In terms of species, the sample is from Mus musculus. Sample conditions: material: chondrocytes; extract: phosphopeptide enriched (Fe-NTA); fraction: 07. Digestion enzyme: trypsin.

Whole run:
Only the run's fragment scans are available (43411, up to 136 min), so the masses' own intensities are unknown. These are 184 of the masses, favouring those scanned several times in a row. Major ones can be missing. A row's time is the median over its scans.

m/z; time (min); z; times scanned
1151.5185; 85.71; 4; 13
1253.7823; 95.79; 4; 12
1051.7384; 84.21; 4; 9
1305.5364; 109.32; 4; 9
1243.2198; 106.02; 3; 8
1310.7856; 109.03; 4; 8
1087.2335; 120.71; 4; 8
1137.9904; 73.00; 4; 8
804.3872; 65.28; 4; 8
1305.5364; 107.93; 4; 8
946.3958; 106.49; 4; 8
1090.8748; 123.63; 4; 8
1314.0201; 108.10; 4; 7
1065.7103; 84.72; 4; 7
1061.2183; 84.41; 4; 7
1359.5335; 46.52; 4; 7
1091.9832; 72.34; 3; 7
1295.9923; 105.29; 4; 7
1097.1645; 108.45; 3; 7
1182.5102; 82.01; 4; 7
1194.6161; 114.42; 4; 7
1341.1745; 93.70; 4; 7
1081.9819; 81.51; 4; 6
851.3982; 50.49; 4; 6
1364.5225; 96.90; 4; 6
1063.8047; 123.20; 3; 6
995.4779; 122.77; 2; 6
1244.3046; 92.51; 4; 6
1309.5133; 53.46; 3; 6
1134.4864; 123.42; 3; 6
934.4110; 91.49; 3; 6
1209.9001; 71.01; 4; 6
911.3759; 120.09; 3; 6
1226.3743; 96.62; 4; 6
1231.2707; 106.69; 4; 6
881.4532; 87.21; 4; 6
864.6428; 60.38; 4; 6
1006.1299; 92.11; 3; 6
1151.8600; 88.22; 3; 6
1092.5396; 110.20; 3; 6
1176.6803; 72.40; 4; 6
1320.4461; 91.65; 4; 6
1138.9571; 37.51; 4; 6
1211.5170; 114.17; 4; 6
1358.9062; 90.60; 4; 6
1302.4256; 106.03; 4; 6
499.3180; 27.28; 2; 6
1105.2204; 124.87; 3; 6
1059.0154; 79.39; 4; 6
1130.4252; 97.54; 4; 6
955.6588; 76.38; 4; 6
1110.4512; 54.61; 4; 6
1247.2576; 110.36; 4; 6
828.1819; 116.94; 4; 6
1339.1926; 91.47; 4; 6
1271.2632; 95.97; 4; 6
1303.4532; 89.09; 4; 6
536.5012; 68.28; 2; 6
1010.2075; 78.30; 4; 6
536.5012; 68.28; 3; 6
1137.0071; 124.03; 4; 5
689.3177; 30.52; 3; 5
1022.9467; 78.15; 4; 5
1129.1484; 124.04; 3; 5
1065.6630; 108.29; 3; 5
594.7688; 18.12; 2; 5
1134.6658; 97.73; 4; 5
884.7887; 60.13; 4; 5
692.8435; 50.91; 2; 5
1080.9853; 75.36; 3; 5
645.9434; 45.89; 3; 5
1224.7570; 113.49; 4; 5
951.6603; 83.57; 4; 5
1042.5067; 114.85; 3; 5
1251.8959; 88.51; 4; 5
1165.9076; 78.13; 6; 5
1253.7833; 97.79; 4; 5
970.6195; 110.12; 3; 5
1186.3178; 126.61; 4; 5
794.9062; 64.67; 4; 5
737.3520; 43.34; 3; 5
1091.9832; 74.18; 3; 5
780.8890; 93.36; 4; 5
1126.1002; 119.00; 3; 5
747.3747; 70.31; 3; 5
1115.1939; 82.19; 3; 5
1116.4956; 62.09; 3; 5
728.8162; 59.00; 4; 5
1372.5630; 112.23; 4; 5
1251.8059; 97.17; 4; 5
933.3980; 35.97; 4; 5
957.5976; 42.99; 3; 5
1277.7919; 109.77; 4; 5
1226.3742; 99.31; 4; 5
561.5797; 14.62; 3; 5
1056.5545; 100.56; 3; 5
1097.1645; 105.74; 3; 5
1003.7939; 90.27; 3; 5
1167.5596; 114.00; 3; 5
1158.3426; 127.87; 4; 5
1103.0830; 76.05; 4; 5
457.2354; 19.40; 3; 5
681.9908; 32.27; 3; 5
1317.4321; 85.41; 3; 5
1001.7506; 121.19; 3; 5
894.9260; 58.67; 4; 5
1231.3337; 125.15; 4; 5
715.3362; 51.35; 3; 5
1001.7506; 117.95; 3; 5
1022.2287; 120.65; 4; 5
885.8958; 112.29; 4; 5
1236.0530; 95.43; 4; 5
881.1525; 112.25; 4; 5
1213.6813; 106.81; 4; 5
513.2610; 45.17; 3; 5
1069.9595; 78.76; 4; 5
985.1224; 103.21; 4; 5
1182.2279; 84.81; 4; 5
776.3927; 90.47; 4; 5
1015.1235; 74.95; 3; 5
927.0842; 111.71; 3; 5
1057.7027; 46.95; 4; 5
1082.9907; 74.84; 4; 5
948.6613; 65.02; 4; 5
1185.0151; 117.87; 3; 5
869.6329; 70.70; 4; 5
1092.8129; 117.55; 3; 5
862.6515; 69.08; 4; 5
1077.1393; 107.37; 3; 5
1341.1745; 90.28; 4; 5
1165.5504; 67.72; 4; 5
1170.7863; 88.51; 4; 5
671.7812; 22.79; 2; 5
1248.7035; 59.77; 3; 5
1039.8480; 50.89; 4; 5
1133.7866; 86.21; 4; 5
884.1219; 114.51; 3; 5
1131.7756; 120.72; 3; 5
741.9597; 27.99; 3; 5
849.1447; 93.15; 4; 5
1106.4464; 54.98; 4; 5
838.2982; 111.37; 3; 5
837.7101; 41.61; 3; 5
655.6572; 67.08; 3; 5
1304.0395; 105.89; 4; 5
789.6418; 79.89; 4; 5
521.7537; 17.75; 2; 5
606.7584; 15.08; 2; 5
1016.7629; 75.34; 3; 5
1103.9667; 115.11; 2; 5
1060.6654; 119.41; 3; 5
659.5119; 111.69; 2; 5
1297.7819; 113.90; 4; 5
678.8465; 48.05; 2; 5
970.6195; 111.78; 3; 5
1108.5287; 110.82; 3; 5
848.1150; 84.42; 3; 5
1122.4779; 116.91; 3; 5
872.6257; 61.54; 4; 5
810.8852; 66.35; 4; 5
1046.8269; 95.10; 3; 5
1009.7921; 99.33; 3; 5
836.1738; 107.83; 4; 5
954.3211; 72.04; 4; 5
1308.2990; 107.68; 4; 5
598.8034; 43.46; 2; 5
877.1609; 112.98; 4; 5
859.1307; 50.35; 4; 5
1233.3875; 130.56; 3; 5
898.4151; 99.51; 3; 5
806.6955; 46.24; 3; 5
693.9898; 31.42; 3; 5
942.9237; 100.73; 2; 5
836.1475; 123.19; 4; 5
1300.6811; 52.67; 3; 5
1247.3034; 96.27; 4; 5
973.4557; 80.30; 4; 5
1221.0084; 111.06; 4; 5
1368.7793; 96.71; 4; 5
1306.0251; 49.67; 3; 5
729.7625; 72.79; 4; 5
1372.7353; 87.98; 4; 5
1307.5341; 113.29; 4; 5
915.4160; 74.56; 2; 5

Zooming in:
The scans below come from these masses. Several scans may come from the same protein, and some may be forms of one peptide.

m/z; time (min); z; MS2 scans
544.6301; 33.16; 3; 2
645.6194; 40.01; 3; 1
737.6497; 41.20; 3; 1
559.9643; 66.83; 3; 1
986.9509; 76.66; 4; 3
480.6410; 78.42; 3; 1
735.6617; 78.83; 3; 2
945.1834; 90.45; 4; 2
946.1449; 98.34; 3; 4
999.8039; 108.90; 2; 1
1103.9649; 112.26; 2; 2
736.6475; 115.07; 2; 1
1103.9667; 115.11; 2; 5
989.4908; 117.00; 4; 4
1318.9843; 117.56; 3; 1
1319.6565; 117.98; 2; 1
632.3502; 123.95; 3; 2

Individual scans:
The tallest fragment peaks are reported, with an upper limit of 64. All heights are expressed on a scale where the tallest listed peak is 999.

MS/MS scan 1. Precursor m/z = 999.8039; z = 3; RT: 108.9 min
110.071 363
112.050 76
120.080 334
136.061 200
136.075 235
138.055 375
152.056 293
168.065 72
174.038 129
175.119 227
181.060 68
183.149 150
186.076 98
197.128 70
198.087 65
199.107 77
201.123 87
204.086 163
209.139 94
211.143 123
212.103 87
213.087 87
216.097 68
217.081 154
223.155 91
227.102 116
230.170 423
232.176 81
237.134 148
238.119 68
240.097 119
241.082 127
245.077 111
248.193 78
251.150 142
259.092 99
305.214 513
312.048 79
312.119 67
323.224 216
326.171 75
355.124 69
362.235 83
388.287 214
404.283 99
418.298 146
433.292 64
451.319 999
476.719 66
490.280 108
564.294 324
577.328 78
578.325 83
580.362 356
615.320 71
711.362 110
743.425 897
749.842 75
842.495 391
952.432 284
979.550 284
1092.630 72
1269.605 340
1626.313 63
Possible identities:
  [+304.2071]-GSDFGS[+79.9663]DISYNS[+79.9663]PILHVYEK[+304.2071] isolated at M+1: tentative, 55%
  [+304.2071]-GSDFGS[+79.9663]DIS[+79.9663]YNSPILHVYEK[+304.2071] isolated at M+1: speculative, 25%
  [+304.2071]-GSDFGS[+79.9663]DISY[+79.9663]NSPILHVYEK[+304.2071] isolated at M+1: speculative, 10%
Localization is not certain.
Source protein: Nik-related protein kinase (Nrk, Q9R0G8)
Identified fragments (best match):
451.32 → y1
743.43 → y3
305.21 → cleaved tag
842.50 → y4
110.07 → immonium H
580.36 → y2
120.08 → immonium F
564.29 → b3
952.43 → b7-H3PO4
979.55 → y5
136.08 → immonium Y
183.15 → int. PI-CO
237.13 → int. HV
251.15 → int. LH
211.14 → int. PI
711.36 → b4
490.28 → y5++
209.14 → int. HV-CO
223.16 → int. LH-CO
201.12 → int. IS
362.24 → b1
1092.63 → y6

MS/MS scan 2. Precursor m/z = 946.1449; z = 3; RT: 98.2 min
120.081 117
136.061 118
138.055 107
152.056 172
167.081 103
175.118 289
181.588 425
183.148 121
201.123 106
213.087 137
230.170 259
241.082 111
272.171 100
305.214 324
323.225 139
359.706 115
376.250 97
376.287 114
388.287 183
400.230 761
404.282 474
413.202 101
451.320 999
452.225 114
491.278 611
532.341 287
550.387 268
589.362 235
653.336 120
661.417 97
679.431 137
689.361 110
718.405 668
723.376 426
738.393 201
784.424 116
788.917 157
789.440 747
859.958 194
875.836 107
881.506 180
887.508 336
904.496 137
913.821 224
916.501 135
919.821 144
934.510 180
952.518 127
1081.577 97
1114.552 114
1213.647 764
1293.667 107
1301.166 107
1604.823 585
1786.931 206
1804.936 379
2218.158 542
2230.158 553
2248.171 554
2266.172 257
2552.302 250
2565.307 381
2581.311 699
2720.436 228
Possible identities:
  [+304.2071]-ADGPRPSLDYVELSPLAPSS[+79.9663]PQR: fair, 75%
  [+304.2071]-ADGPRPSLDYVELSPLAPS[+79.9663]SPQR: speculative, 10%
Localization is not certain.
Source protein: TRIO and F-actin binding protein (Triobp, A0A2U3TZ82)
Identified fragments (best match):
1213.65 → b9
400.23 → y3
491.28 → b2
1604.82 → b12
2248.17 → y21-H3PO4
1804.94 → b14
305.21 → cleaved tag
175.12 → y1
1786.93 → b14-H2O
738.39 → b11++
934.51 → y9-H3PO4
653.34 → y6-H3PO4
784.42 → b5-NH3
413.20 → int. PSLD
376.25 → b1

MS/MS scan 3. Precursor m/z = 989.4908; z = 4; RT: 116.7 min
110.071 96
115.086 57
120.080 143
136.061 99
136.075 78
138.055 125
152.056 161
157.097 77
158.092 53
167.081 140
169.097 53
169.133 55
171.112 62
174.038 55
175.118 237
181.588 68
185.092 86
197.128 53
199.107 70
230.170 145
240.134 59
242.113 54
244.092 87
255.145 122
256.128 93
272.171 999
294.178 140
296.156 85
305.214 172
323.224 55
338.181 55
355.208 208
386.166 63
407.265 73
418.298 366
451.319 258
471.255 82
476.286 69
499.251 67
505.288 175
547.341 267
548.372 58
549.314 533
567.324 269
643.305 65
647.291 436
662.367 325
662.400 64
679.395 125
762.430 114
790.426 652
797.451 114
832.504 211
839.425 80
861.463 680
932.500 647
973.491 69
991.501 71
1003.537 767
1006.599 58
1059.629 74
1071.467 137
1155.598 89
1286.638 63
Possible identities:
  [+304.2071]-LEDQAAAPS[+79.9663]SGGLGSLTPSAAGSTSSLAGVGLLPPT[+79.9663]PR: speculative, 20%
  [+304.2071]-LEDQAAAPSSGGLGSLT[+79.9663]PSAAGSTSSLAGVGLLPPT[+79.9663]PR: speculative, 15%
  [+304.2071]-LEDQAAAPSS[+79.9663]GGLGSLTPSAAGSTSSLAGVGLLPPT[+79.9663]PR: speculative, 15%
  [+304.2071]-LEDQAAAPSSGGLGS[+79.9663]LTPSAAGSTSSLAGVGLLPPT[+79.9663]PR: speculative, 10%
Localization is not certain.
Source protein: KN motif and ankyrin repeat domain-containing protein 2 (Kank2, Q8BX02), if the peptide is right
Identified fragments (best match):
272.17 → y2
1003.54 → b7
861.46 → b5
790.43 → b4
932.50 → b6
549.31 → y5-H3PO4
647.29 → y5
418.30 → b1
662.37 → b3
547.34 → b2
175.12 → y1
832.50 → y8-H3PO4
355.21 → y3-H3PO4
305.21 → cleaved tag
167.08 → int. PS-H2O
255.15 → y2-NH3
762.43 → a4
256.13 → int. PSA
244.09 → int. DQ
185.09 → int. PS
157.10 → int. GV
1059.63 → y11-H3PO4
199.11 → int. TP
662.40 → y6-H3PO4
386.17 → int. DQAA
171.11 → int. GL
240.13 → int. AAP
158.09 → y1-NH3
169.10 → int. AP

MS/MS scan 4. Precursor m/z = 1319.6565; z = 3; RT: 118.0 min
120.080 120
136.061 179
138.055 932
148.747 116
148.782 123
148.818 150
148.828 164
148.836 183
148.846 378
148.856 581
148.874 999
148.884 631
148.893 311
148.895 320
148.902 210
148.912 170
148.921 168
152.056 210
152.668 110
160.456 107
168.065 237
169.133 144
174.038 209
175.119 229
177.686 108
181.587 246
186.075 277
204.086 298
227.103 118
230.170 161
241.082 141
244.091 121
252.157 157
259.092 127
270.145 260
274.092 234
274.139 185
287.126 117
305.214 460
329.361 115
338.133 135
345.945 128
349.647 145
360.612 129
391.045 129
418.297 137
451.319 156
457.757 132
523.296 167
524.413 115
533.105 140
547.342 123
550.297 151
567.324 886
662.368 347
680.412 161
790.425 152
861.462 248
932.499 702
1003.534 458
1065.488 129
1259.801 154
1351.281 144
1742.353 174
Possible identities: no peptide assigned

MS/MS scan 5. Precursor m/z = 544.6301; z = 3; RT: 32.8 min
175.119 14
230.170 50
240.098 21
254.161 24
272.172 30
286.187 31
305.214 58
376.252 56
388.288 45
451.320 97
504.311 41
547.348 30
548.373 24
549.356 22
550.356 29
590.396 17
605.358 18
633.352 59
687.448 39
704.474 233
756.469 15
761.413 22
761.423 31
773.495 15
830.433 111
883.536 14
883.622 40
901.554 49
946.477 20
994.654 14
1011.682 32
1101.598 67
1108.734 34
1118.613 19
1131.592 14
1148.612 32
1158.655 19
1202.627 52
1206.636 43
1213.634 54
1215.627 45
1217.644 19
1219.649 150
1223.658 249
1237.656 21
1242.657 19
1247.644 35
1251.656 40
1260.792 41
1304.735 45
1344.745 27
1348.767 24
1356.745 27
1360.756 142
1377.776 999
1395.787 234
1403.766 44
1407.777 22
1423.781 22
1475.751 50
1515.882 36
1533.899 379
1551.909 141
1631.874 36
Possible identities:
  [+304.2071]-AQEQS[+79.9663]PRK[+304.2071]: firm, 99%
Source protein: Cytokine-like nuclear factor N-PAC (Glyr1, Q922P9)
Identified fragments:
704.47 → y3
830.43 → b5-H3PO4
451.32 → y1
633.35 → b3
305.21 → cleaved tag
376.25 → b1
901.55 → y5-H3PO4
504.31 → b2
687.45 → y3-NH3
1631.87 → p
761.41 → b4
1158.66 → y7-H3PO4
605.36 → a3
590.40 → y2-NH3
773.50 → y4-H3PO4

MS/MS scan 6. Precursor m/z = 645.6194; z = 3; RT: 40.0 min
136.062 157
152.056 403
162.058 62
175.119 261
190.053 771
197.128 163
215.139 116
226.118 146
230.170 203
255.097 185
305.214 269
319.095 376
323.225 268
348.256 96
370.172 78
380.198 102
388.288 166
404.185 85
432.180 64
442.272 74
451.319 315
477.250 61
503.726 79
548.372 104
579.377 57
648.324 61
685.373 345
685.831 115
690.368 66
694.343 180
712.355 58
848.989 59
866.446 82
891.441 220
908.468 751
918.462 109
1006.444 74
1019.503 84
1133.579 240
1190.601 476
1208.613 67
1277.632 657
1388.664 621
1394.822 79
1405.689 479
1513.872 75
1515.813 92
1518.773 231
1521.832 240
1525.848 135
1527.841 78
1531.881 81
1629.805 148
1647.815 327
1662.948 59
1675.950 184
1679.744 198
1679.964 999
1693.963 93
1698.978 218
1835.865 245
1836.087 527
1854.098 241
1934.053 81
Possible identities:
  [+42.0106]-M[+15.9949]EIQSGPQPGS[+79.9663]PGRAER: firm, 99%
Source protein: Tubulin--tyrosine ligase-like protein 12 (Ttll12, Q3UDE2)
Identified fragments:
190.05 → b1
908.47 → y9-H3PO4
1277.63 → y13-H3PO4
1405.69 → y14-H3PO4
1190.60 → y12-H3PO4
319.10 → b2
685.37 → y6
1647.82 → y16-H3PO4
175.12 → y1
1133.58 → y11-H3PO4
1518.77 → y15-H3PO4
255.10 → b2-CH4SO
404.19 → a3
503.73 → y9++
370.17 → int. QSGP
1006.44 → y9
432.18 → b3
162.06 → a1

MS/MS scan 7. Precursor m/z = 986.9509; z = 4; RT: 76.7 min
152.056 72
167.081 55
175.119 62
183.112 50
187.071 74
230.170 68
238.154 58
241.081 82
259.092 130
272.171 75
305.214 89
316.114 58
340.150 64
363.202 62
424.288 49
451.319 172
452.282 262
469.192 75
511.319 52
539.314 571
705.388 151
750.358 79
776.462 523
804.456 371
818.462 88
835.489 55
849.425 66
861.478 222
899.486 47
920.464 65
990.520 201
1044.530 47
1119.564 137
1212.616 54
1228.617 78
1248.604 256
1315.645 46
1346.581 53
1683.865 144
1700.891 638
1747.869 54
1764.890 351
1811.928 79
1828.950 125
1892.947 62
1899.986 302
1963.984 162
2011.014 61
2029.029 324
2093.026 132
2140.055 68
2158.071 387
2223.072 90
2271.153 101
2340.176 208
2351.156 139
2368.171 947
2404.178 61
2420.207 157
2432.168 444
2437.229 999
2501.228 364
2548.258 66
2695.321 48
Possible identities:
  [+304.2071]-FSPS[+79.9663]VGEEEPS[+79.9663]LEEAQPQQQQQQPM[+15.9949]NIRPR: firm, 98%
Source protein: Nik-related protein kinase (Nrk, Q9R0G8)
Identified fragments:
1700.89 → y14-CH4SO
539.31 → b2
2158.07 → y18-CH4SO
804.46 → b5-H3PO4
2501.23 → y21-H3PO4
1764.89 → y14
2029.03 → y17-CH4SO
1899.99 → y16-CH4SO
452.28 → b1
1248.60 → b9-H3PO4
861.48 → b6-H3PO4
990.52 → b7-H3PO4
1963.98 → y16
705.39 → b4-H3PO4
1119.56 → b8-H3PO4
2093.03 → y17
1828.95 → y15-CH4SO
2271.15 → y19-CH4SO
305.21 → cleaved tag
272.17 → y2
1892.95 → y15
175.12 → y1
2404.18 → y20-H3PO4
316.11 → int. GEE
835.49 → y7-CH4SO
1747.87 → y14-NH3
1346.58 → b9
511.32 → a2
424.29 → a1
899.49 → y7
1315.65 → y22-H3PO4++

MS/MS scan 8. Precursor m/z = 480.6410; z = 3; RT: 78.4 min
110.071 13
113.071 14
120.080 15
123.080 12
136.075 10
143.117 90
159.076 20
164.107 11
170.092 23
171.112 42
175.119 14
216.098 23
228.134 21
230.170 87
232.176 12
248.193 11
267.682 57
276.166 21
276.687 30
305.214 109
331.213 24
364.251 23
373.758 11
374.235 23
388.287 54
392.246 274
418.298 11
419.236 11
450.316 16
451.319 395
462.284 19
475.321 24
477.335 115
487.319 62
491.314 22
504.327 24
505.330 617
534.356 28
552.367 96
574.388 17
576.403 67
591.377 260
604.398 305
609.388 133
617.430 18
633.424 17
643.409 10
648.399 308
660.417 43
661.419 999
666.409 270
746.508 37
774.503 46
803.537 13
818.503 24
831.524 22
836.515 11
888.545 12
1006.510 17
Possible identities:
  [+304.2071]-SLVGLGGTK[+304.2071]: firm, 99%
Source protein: Keratin, type II cytoskeletal 2 epidermal (KRT2, P35908, Homo sapiens) (or a close relative), a common contaminant
Identified fragments:
661.42 → b4
505.33 → b2
451.32 → y1
648.40 → y4-H2O
604.40 → b3
392.25 → b1
666.41 → y4
591.38 → y3-H2O
609.39 → y3
477.34 → a2
305.21 → cleaved tag
552.37 → y2
143.12 → int. GL-CO
576.40 → a3
487.32 → b2-H2O
267.68 → y2-H2O++
774.50 → b5
171.11 → int. GL
746.51 → a5
276.69 → y2++
534.36 → y2-H2O
818.50 → y6-H2O
216.10 → int. GGT
364.25 → a1
831.52 → b6
228.13 → int. GLG
159.08 → int. GT
633.42 → a4
888.55 → b7
836.52 → y6
643.41 → b4-H2O

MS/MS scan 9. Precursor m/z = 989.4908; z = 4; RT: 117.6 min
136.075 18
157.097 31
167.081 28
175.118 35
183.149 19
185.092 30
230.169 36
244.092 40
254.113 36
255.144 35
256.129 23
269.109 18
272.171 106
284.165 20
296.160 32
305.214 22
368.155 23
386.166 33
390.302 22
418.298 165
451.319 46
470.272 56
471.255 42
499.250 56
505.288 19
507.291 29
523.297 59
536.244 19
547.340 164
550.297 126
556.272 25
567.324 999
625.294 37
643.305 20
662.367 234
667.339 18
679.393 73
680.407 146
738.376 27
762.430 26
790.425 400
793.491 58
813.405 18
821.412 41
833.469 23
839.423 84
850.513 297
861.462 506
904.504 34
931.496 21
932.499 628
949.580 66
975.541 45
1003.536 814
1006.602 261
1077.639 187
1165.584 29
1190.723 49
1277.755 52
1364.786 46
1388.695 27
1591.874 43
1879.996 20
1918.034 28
Possible identities:
  [+304.2071]-LEDQAAAPSSGGLGSLT[+79.9663]PSAAGS[+79.9663]TSSLAGVGLLPPTPR: speculative, 30%
  [+304.2071]-LEDQAAAPSSGGLGS[+79.9663]LTPSAAGS[+79.9663]TSSLAGVGLLPPTPR: speculative, 20%
  [+304.2071]-LEDQAAAPSSGGLGSLT[+79.9663]PSAAGST[+79.9663]SSLAGVGLLPPTPR: speculative, 10%
  [+304.2071]-LEDQAAAPSSGGLGSLT[+79.9663]PS[+79.9663]AAGSTSSLAGVGLLPPTPR: speculative, 5%
Localization is not certain.
Source protein: KN motif and ankyrin repeat domain-containing protein 2 (Kank2, Q8BX02), if the peptide is right
Identified fragments (best match):
567.32 → y5
1003.54 → b7
932.50 → b6
861.46 → b5
790.43 → b4
850.51 → y8
1006.60 → y10
662.37 → b3
1077.64 → y11
418.30 → b1
547.34 → b2
680.41 → y6
550.30 → y5-NH3
272.17 → y2
949.58 → y9
793.49 → y7
499.25 → int. PSSGGL
470.27 → y4
1277.76 → y13
1190.72 → y12
1364.79 → y14
975.54 → a7
1591.87 → y17-H3PO4
244.09 → int. DQ
255.14 → y2-NH3
175.12 → y1
904.50 → a6
386.17 → int. DQAA
296.16 → int. PPT
157.10 → int. GV
185.09 → int. PS
1918.03 → y21-H3PO4
167.08 → int. PS-H2O
1388.70 → b12
762.43 → a4
833.47 → a5
256.13 → int. APS
305.21 → cleaved tag
390.30 → a1
284.17 → y5++

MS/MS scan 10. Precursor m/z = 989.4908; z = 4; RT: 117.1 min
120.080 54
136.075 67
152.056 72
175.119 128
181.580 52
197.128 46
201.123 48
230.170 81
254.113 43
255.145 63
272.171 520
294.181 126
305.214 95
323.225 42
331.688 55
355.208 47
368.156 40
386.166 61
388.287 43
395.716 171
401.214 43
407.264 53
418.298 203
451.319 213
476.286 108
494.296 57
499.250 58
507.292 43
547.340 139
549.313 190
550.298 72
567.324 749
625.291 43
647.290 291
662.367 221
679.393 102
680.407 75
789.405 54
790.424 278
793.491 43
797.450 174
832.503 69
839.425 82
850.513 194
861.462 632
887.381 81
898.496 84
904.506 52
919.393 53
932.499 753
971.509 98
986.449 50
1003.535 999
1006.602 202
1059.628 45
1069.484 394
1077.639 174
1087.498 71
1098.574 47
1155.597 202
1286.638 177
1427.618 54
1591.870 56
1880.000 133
Possible identities: no peptide assigned

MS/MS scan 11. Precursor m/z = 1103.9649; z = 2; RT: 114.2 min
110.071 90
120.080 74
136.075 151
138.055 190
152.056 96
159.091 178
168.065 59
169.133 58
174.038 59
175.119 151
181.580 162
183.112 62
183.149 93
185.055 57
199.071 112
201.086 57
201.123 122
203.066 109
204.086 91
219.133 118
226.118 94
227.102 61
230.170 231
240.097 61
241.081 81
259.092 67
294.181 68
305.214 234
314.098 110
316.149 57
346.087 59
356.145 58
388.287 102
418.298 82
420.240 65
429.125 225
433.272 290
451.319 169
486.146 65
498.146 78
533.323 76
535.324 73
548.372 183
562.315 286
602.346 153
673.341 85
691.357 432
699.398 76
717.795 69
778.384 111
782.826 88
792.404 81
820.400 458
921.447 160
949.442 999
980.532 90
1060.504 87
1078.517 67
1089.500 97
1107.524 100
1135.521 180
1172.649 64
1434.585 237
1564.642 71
Possible identities:
  [+304.2071]-QEEEEWTDDDLVDS[+79.9663]L: tentative, 50%
  [+304.2071]-QEEEEWT[+79.9663]DDDLVDSL: tentative, 45%
Localization is not certain.
Source protein: Cyclin-H (Ccnh, Q61458)
Identified fragments (best match):
949.44 → b5
820.40 → b4
691.36 → b3
433.27 → b1
562.32 → b2
305.21 → cleaved tag
1135.52 → b6
159.09 → immonium W
921.45 → a5
201.12 → y2-H3PO4
1107.52 → a6
673.34 → b3-H2O
792.40 → a4
346.09 → int. DDD
316.15 → y3-H3PO4

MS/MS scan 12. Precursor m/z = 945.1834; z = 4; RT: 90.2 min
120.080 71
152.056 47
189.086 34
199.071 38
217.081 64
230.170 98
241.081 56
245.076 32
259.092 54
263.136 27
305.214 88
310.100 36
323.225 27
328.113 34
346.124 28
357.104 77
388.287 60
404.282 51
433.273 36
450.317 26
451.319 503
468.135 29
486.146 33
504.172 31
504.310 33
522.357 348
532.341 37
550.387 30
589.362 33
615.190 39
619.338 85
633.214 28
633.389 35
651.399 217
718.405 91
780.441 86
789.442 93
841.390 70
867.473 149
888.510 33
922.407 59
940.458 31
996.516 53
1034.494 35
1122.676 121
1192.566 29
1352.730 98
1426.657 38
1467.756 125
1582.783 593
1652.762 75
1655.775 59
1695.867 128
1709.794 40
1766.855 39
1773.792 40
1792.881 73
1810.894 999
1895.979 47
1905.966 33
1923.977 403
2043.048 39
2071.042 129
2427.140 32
Possible identities: unknown

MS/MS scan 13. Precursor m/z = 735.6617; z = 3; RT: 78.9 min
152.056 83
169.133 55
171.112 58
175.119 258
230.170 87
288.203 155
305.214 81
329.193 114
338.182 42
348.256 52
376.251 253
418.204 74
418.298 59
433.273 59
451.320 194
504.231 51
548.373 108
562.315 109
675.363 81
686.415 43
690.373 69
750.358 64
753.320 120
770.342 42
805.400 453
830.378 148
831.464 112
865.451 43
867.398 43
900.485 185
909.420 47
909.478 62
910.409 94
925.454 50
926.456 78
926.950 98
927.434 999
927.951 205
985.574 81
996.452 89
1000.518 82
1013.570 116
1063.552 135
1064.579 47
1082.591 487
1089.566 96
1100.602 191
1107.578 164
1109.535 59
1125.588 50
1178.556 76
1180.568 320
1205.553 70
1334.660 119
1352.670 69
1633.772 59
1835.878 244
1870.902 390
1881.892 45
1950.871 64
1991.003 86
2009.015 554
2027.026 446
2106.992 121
Possible identities:
  [+304.2071]-APSDRS[+79.9663]LS[+79.9663]PPWEQDR: firm, 99%
Source protein: Melanoma inhibitory activity protein 2 (Mia2, Q91ZV0)
Identified fragments:
927.43 → y7
1180.57 → b8-H3PO4
175.12 → y1
376.25 → b1
900.49 → b6-H3PO4
830.38 → y6
753.32 → int. PPWEQD
1013.57 → b7-H3PO4
831.46 → b5
910.41 → y7-NH3
996.45 → y8-H3PO4
305.21 → cleaved tag
675.36 → b4
418.20 → y3
1109.54 → y9-H3PO4
348.26 → a1
909.42 → y7-H2O

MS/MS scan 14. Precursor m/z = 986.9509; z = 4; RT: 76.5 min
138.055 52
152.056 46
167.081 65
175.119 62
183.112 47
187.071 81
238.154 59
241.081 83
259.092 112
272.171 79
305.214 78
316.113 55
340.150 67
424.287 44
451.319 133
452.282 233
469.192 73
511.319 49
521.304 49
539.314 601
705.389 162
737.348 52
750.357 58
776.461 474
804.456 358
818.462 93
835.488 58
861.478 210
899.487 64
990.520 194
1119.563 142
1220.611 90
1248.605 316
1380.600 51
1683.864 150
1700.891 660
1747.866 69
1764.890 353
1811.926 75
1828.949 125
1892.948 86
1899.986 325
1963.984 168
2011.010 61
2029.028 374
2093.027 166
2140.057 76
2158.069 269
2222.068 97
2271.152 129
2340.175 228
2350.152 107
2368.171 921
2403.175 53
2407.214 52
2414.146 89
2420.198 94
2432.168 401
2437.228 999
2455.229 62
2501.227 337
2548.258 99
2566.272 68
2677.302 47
Same precursor as scan 7 and at about the same time. Shared peaks include that scan's b2, y1, y2, y7, y14, y15, y16 and y17.
Possible identities:
  [+304.2071]-FSPS[+79.9663]VGEEEPS[+79.9663]LEEAQPQQQQQQPM[+15.9949]NIRPR: firm, 98%
Source protein: Nik-related protein kinase (Nrk, Q9R0G8)
Identified fragments:
1700.89 → y14-CH4SO
539.31 → b2
2029.03 → y17-CH4SO
804.46 → b5-H3PO4
1764.89 → y14
2501.23 → y21-H3PO4
1899.99 → y16-CH4SO
1248.61 → b9-H3PO4
2158.07 → y18-CH4SO
452.28 → b1
861.48 → b6-H3PO4
990.52 → b7-H3PO4
1963.98 → y16
2093.03 → y17
705.39 → b4-H3PO4
1119.56 → b8-H3PO4
2271.15 → y19-CH4SO
1828.95 → y15-CH4SO
2222.07 → y18
1892.95 → y15
272.17 → y2
305.21 → cleaved tag
1747.87 → y14-NH3
899.49 → y7
175.12 → y1
835.49 → y7-CH4SO
316.11 → int. GEE
521.30 → b2-H2O
511.32 → a2
424.29 → a1

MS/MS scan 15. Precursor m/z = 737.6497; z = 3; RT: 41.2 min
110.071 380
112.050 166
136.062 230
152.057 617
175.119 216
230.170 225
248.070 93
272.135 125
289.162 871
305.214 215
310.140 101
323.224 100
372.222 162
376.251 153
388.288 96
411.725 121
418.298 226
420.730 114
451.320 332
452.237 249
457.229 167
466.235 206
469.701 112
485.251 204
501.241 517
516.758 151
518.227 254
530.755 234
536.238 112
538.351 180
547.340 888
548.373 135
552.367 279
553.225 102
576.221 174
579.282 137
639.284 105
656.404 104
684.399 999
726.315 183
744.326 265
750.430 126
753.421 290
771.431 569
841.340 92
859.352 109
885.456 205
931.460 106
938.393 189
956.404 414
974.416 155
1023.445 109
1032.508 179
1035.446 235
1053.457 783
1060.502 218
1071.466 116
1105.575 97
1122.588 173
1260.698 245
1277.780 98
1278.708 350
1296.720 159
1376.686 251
Possible identities:
  [+304.2071]-LEHSC[+57.0215]EPPDSSS[+79.9663]PDNR: fair, 75%
  [+304.2071]-LEHSC[+57.0215]EPPDSS[+79.9663]SPDNR: speculative, 15%
  [+304.2071]-LEHSC[+57.0215]EPPDS[+79.9663]SSPDNR: speculative, 10%
Localization is not certain.
Source protein: Interleukin-1 receptor-associated kinase 4 (Irak4, Q8R4K2)
Identified fragments (best match):
684.40 → b3
547.34 → b2
289.16 → y2
1053.46 → y10-H3PO4
771.43 → b4
501.24 → y4
956.40 → y9-H3PO4
110.07 → immonium H
753.42 → b4-H2O
744.33 → y7-H3PO4
530.76 → b6++
418.30 → b1
1060.50 → b6
175.12 → y1
305.21 → cleaved tag
466.24 → b5++
1032.51 → a6
576.22 → y10++
457.23 → b5-H2O++
579.28 → b7++
272.14 → y2-NH3
859.35 → y8-H3PO4
931.46 → b5
656.40 → a3
310.14 → int. PPD
248.07 → int. SC[+57.0215]

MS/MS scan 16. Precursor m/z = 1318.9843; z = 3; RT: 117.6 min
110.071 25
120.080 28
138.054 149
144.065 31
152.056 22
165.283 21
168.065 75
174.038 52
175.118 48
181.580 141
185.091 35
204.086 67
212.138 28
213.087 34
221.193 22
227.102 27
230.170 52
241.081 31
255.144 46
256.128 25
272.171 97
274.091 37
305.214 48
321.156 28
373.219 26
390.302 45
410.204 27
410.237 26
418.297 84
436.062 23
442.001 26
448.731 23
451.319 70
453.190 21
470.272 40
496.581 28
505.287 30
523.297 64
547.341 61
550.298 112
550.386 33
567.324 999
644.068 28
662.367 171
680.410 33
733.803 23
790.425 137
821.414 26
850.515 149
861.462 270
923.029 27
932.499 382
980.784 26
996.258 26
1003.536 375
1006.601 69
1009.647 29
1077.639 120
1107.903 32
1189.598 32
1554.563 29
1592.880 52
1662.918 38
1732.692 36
Possible identities: unassigned

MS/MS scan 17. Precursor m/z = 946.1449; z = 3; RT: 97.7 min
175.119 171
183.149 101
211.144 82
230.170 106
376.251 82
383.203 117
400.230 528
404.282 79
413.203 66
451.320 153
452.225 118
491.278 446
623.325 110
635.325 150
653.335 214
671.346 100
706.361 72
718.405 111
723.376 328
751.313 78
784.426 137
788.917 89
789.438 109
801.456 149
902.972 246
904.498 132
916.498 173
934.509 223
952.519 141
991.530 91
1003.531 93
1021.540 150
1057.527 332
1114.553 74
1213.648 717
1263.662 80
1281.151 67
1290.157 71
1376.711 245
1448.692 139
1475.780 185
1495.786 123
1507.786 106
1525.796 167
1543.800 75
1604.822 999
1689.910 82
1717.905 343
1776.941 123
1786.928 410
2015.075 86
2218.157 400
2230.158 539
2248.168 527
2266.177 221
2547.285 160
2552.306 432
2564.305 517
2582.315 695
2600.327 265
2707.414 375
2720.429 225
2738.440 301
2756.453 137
Possible identities:
  [+304.2071]-ADGPRPSLDYVELSPLAPSS[+79.9663]PQR: good, 90%
  [+304.2071]-ADGPRPSLDYVELSPLAPS[+79.9663]SPQR: speculative, 5%
Localization is not certain.
Source protein: TRIO and F-actin binding protein (Triobp, A0A2U3TZ82)
Identified fragments (best match):
1604.82 → b12
1213.65 → b9
400.23 → y3
2248.17 → y21-H3PO4
491.28 → b2
1786.93 → b14-H2O
1717.91 → b13
902.97 → b14++
1376.71 → b10
934.51 → y9-H3PO4
653.34 → y6-H3PO4
1475.78 → b11
175.12 → y1
1525.80 → y14-H3PO4
1021.54 → y10-H3PO4
801.46 → b5
784.43 → b5-NH3
383.20 → y3-NH3
183.15 → int. PL-CO
2015.08 → b16
211.14 → int. PL
1689.91 → a13
376.25 → b1
1263.66 → y12-H3PO4
751.31 → y6
413.20 → int. PSLD

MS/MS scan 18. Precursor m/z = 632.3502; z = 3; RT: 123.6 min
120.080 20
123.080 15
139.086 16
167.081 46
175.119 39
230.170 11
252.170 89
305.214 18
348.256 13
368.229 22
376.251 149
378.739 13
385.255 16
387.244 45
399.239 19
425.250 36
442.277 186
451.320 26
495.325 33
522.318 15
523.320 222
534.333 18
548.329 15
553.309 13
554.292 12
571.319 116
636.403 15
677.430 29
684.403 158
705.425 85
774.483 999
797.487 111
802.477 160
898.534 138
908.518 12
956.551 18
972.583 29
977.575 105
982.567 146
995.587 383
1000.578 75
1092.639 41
Possible identities:
  [+304.2071]-AFLS[+79.9663]PPTLLEGPLR: firm, 99%
Source protein: Melanoma inhibitory activity protein 2 (Mia2, Q91ZV0)
Identified fragments:
995.59 → y9
523.32 → b2
442.28 → y4
802.48 → b5-H3PO4
684.40 → y6
376.25 → b1
898.53 → y8
571.32 → y5
797.49 → y7
977.58 → y9-H2O
705.43 → b4-H3PO4
1000.58 → b7-H3PO4
1092.64 → y10
175.12 → y1
425.25 → y4-NH3
495.33 → a2
368.23 → y3-NH3
120.08 → immonium F
305.21 → cleaved tag
385.26 → y3
636.40 → b3
553.31 → y5-H2O
348.26 → a1
554.29 → y5-NH3

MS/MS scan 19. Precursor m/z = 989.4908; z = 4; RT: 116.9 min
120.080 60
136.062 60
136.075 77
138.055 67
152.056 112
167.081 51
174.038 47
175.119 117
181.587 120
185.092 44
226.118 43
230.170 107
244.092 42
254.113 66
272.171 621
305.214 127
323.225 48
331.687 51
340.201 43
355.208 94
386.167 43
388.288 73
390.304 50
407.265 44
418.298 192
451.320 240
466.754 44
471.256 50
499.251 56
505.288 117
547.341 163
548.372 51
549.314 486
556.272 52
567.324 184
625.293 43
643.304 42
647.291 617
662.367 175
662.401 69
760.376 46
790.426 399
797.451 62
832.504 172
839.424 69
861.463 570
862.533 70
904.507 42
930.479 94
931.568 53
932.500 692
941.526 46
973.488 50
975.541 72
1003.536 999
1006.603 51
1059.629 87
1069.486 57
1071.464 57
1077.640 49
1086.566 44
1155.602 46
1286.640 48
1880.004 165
Possible identities:
  [+304.2071]-LEDQAAAPS[+79.9663]SGGLGSLTPSAAGSTSSLAGVGLLPPT[+79.9663]PR: speculative, 20%
  [+304.2071]-LEDQAAAPSSGGLGSLT[+79.9663]PSAAGSTSSLAGVGLLPPT[+79.9663]PR: speculative, 15%
  [+304.2071]-LEDQAAAPSS[+79.9663]GGLGSLTPSAAGSTSSLAGVGLLPPT[+79.9663]PR: speculative, 15%
  [+304.2071]-LEDQAAAPSSGGLGS[+79.9663]LTPSAAGSTSSLAGVGLLPPT[+79.9663]PR: speculative, 10%
Localization is not certain.
Source protein: KN motif and ankyrin repeat domain-containing protein 2 (Kank2, Q8BX02), if the peptide is right
Identified fragments (best match):
1003.54 → b7
932.50 → b6
272.17 → y2
647.29 → y5
861.46 → b5
549.31 → y5-H3PO4
790.43 → b4
418.30 → b1
662.37 → b3
832.50 → y8-H3PO4
547.34 → b2
305.21 → cleaved tag
175.12 → y1
930.48 → y8
355.21 → y3-H3PO4
1059.63 → y11-H3PO4
975.54 → a7
662.40 → y6-H3PO4
931.57 → y9-H3PO4
167.08 → int. PS-H2O
390.30 → a1
760.38 → y6
185.09 → int. PS
1086.57 → y10
386.17 → int. DQAA
904.51 → a6
244.09 → int. DQ

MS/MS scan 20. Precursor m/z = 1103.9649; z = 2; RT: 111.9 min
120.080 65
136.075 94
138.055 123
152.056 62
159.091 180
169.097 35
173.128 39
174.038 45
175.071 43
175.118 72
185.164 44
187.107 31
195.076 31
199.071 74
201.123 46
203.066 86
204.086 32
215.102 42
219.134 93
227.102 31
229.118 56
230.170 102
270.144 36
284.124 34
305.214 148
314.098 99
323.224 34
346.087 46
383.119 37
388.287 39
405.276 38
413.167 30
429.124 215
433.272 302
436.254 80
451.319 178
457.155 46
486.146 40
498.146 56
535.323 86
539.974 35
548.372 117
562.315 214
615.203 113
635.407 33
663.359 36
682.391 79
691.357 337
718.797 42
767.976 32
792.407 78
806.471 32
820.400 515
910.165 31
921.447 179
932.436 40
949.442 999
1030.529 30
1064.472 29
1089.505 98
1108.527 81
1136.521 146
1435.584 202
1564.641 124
Possible identities:
  [+304.2071]-QEEEEWT[+79.9663]DDDLVDSL: fair, 65%
  [+304.2071]-QEEEEWTDDDLVDS[+79.9663]L: speculative, 20%
Localization is not certain.
Source protein: Cyclin-H (Ccnh, Q61458)
Identified fragments (best match):
949.44 → b5
820.40 → b4
691.36 → b3
433.27 → b1
562.32 → b2
159.09 → immonium W
921.45 → a5
305.21 → cleaved tag
219.13 → y2
203.07 → int. DS
792.41 → a4
229.12 → int. DL
201.12 → y2-H2O
346.09 → int. DDD
175.07 → int. DS-CO
215.10 → int. VD
405.28 → a1
663.36 → a3
187.11 → int. VD-CO

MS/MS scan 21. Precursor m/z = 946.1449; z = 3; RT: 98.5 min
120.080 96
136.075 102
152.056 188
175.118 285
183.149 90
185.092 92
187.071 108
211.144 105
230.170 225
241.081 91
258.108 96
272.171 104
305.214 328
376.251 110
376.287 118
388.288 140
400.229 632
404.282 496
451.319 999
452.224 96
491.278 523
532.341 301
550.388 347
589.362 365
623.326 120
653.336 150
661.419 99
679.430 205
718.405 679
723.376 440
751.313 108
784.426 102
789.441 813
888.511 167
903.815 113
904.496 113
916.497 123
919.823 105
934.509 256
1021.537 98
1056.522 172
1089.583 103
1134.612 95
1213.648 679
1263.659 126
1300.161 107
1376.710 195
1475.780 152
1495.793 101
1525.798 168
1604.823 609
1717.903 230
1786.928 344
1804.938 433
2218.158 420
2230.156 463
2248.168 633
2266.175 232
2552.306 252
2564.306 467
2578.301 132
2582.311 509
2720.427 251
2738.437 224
The same precursor as scan 17. The peaks in common include scan 17's b9, b10, b11, b12, b13, y1, y3 and y6.
Possible identities:
  [+304.2071]-ADGPRPSLDYVELSPLAPSS[+79.9663]PQR: good, 90%
  [+304.2071]-ADGPRPSLDYVELSPLAPS[+79.9663]SPQR: speculative, 10%
Localization is not certain.
Source protein: TRIO and F-actin binding protein (Triobp, A0A2U3TZ82)
Identified fragments (best match):
1213.65 → b9
2248.17 → y21-H3PO4
400.23 → y3
1604.82 → b12
491.28 → b2
1804.94 → b14
1786.93 → b14-H2O
305.21 → cleaved tag
175.12 → y1
934.51 → y9-H3PO4
1717.90 → b13
1376.71 → b10
1525.80 → y14-H3PO4
1475.78 → b11
653.34 → y6-H3PO4
1263.66 → y12-H3PO4
376.25 → b1
751.31 → y6
136.08 → immonium Y
784.43 → b5-NH3
1021.54 → y10-H3PO4

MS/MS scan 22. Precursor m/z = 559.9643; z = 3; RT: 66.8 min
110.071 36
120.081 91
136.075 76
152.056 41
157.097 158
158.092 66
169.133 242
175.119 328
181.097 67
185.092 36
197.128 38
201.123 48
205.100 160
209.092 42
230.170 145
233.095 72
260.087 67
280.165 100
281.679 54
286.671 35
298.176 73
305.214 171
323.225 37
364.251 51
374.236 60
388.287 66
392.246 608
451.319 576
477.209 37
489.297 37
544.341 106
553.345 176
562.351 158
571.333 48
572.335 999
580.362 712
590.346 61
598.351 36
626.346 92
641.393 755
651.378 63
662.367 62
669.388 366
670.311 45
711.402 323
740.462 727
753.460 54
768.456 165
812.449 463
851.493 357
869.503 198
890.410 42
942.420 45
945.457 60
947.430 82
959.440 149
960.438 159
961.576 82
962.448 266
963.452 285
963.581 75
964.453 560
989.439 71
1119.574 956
Possible identities:
  [+304.2071]-SPT[+79.9663]PVTMEK[+304.2071]: firm, 99%
Source protein: Transmembrane protein 100 (Tmem100, Q9CQG9)
Identified fragments:
572.34 → b3-H3PO4
580.36 → y2
392.25 → b1
451.32 → y1
812.45 → y4
669.39 → b4-H3PO4
711.40 → y3
869.50 → b6-H3PO4
305.21 → cleaved tag
768.46 → b5-H3PO4
562.35 → y2-H2O
280.17 → int. PVT-H2O
298.18 → int. PVT
281.68 → y2-H2O++
364.25 → a1
670.31 → b3
489.30 → b2

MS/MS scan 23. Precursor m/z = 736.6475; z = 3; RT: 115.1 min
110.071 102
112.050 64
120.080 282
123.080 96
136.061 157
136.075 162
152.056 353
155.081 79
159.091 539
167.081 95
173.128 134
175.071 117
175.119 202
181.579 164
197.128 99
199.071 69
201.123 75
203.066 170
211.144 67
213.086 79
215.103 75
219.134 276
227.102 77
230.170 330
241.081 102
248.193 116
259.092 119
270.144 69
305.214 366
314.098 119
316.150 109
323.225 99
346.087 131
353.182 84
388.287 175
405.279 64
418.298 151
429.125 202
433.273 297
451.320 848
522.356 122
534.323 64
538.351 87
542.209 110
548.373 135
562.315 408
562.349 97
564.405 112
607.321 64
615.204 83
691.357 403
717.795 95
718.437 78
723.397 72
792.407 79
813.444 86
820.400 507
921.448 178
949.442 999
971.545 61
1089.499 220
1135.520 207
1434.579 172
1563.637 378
Possible identities:
  [+304.2071]-QEEEEWT[+79.9663]DDDLVDSL isolated at M+1: firm, 98%
Source protein: Cyclin-H (Ccnh, Q61458)
Identified fragments:
949.44 → b5
159.09 → immonium W
820.40 → b4
562.32 → b2
691.36 → b3
1563.64 → b10-H3PO4
305.21 → cleaved tag
433.27 → b1
219.13 → y2
1135.52 → b6
921.45 → a5
346.09 → int. DDD
316.15 → y3-H2O
792.41 → a4
201.12 → y2-H2O
534.32 → a2
405.28 → a1

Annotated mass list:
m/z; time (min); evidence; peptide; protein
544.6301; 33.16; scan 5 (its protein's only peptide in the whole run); [+304.2071]-AQEQS[+79.9663]PRK[+304.2071]; Glyr1 (rests on one peptide)
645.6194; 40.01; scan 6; [+42.0106]-M[+15.9949]EIQSGPQPGS[+79.9663]PGRAER; Ttll12
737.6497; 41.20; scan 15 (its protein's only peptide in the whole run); [+304.2071]-LEHSC[+57.0215]EPPDSSS[+79.9663]PDNR (site uncertain); Irak4 (rests on one peptide)
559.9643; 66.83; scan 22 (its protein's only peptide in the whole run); [+304.2071]-SPT[+79.9663]PVTMEK[+304.2071]; Tmem100 (rests on one peptide)
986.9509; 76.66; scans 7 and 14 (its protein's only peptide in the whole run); [+304.2071]-FSPS[+79.9663]VGEEEPS[+79.9663]LEEAQPQQQQQQPM[+15.9949]NIRPR; Nrk (rests on one peptide)
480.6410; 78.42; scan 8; [+304.2071]-SLVGLGGTK[+304.2071]; KRT2 of Homo sapiens (or a close relative), a contaminant
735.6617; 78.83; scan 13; [+304.2071]-APSDRS[+79.9663]LS[+79.9663]PPWEQDR; Mia2
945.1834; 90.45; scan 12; no label; -
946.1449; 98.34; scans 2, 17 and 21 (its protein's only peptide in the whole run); [+304.2071]-ADGPRPSLDYVELSPLAPSS[+79.9663]PQR (site uncertain); Triobp (rests on one peptide)
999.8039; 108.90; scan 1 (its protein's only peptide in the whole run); [+304.2071]-GSDFGS[+79.9663]DISYNS[+79.9663]PILHVYEK[+304.2071] isolated at M+1 (site uncertain); Nrk (rests on one peptide)
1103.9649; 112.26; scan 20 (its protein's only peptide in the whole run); [+304.2071]-QEEEEWT[+79.9663]DDDLVDSL (site uncertain); Ccnh (rests on one peptide)
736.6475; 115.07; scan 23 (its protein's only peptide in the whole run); [+304.2071]-QEEEEWT[+79.9663]DDDLVDSL isolated at M+1; Ccnh (rests on one peptide)
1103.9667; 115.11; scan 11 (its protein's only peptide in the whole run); [+304.2071]-QEEEEWTDDDLVDS[+79.9663]L (site uncertain); Ccnh (rests on one peptide)
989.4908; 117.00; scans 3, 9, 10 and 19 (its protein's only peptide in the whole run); [+304.2071]-LEDQAAAPSSGGLGSLT[+79.9663]PSAAGS[+79.9663]TSSLAGVGLLPPTPR (only a guess); Kank2, if the peptide is right (rests on one peptide)
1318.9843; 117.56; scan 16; no label; -
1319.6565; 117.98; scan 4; no label; -
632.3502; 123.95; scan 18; [+304.2071]-AFLS[+79.9663]PPTLLEGPLR; Mia2

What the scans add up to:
- Scans 1, 7 and 14: 2 peptides of Nik-related protein kinase (Nrk, Q9R0G8). These scans cover residues 791-820 and 1116-1135 of its 1455 residues.
- Scans 13 and 18: 2 peptides of Melanoma inhibitory activity protein 2 (Mia2, Q91ZV0). These scans cover residues 1128-1141 and 1183-1197 of its 1396 residues.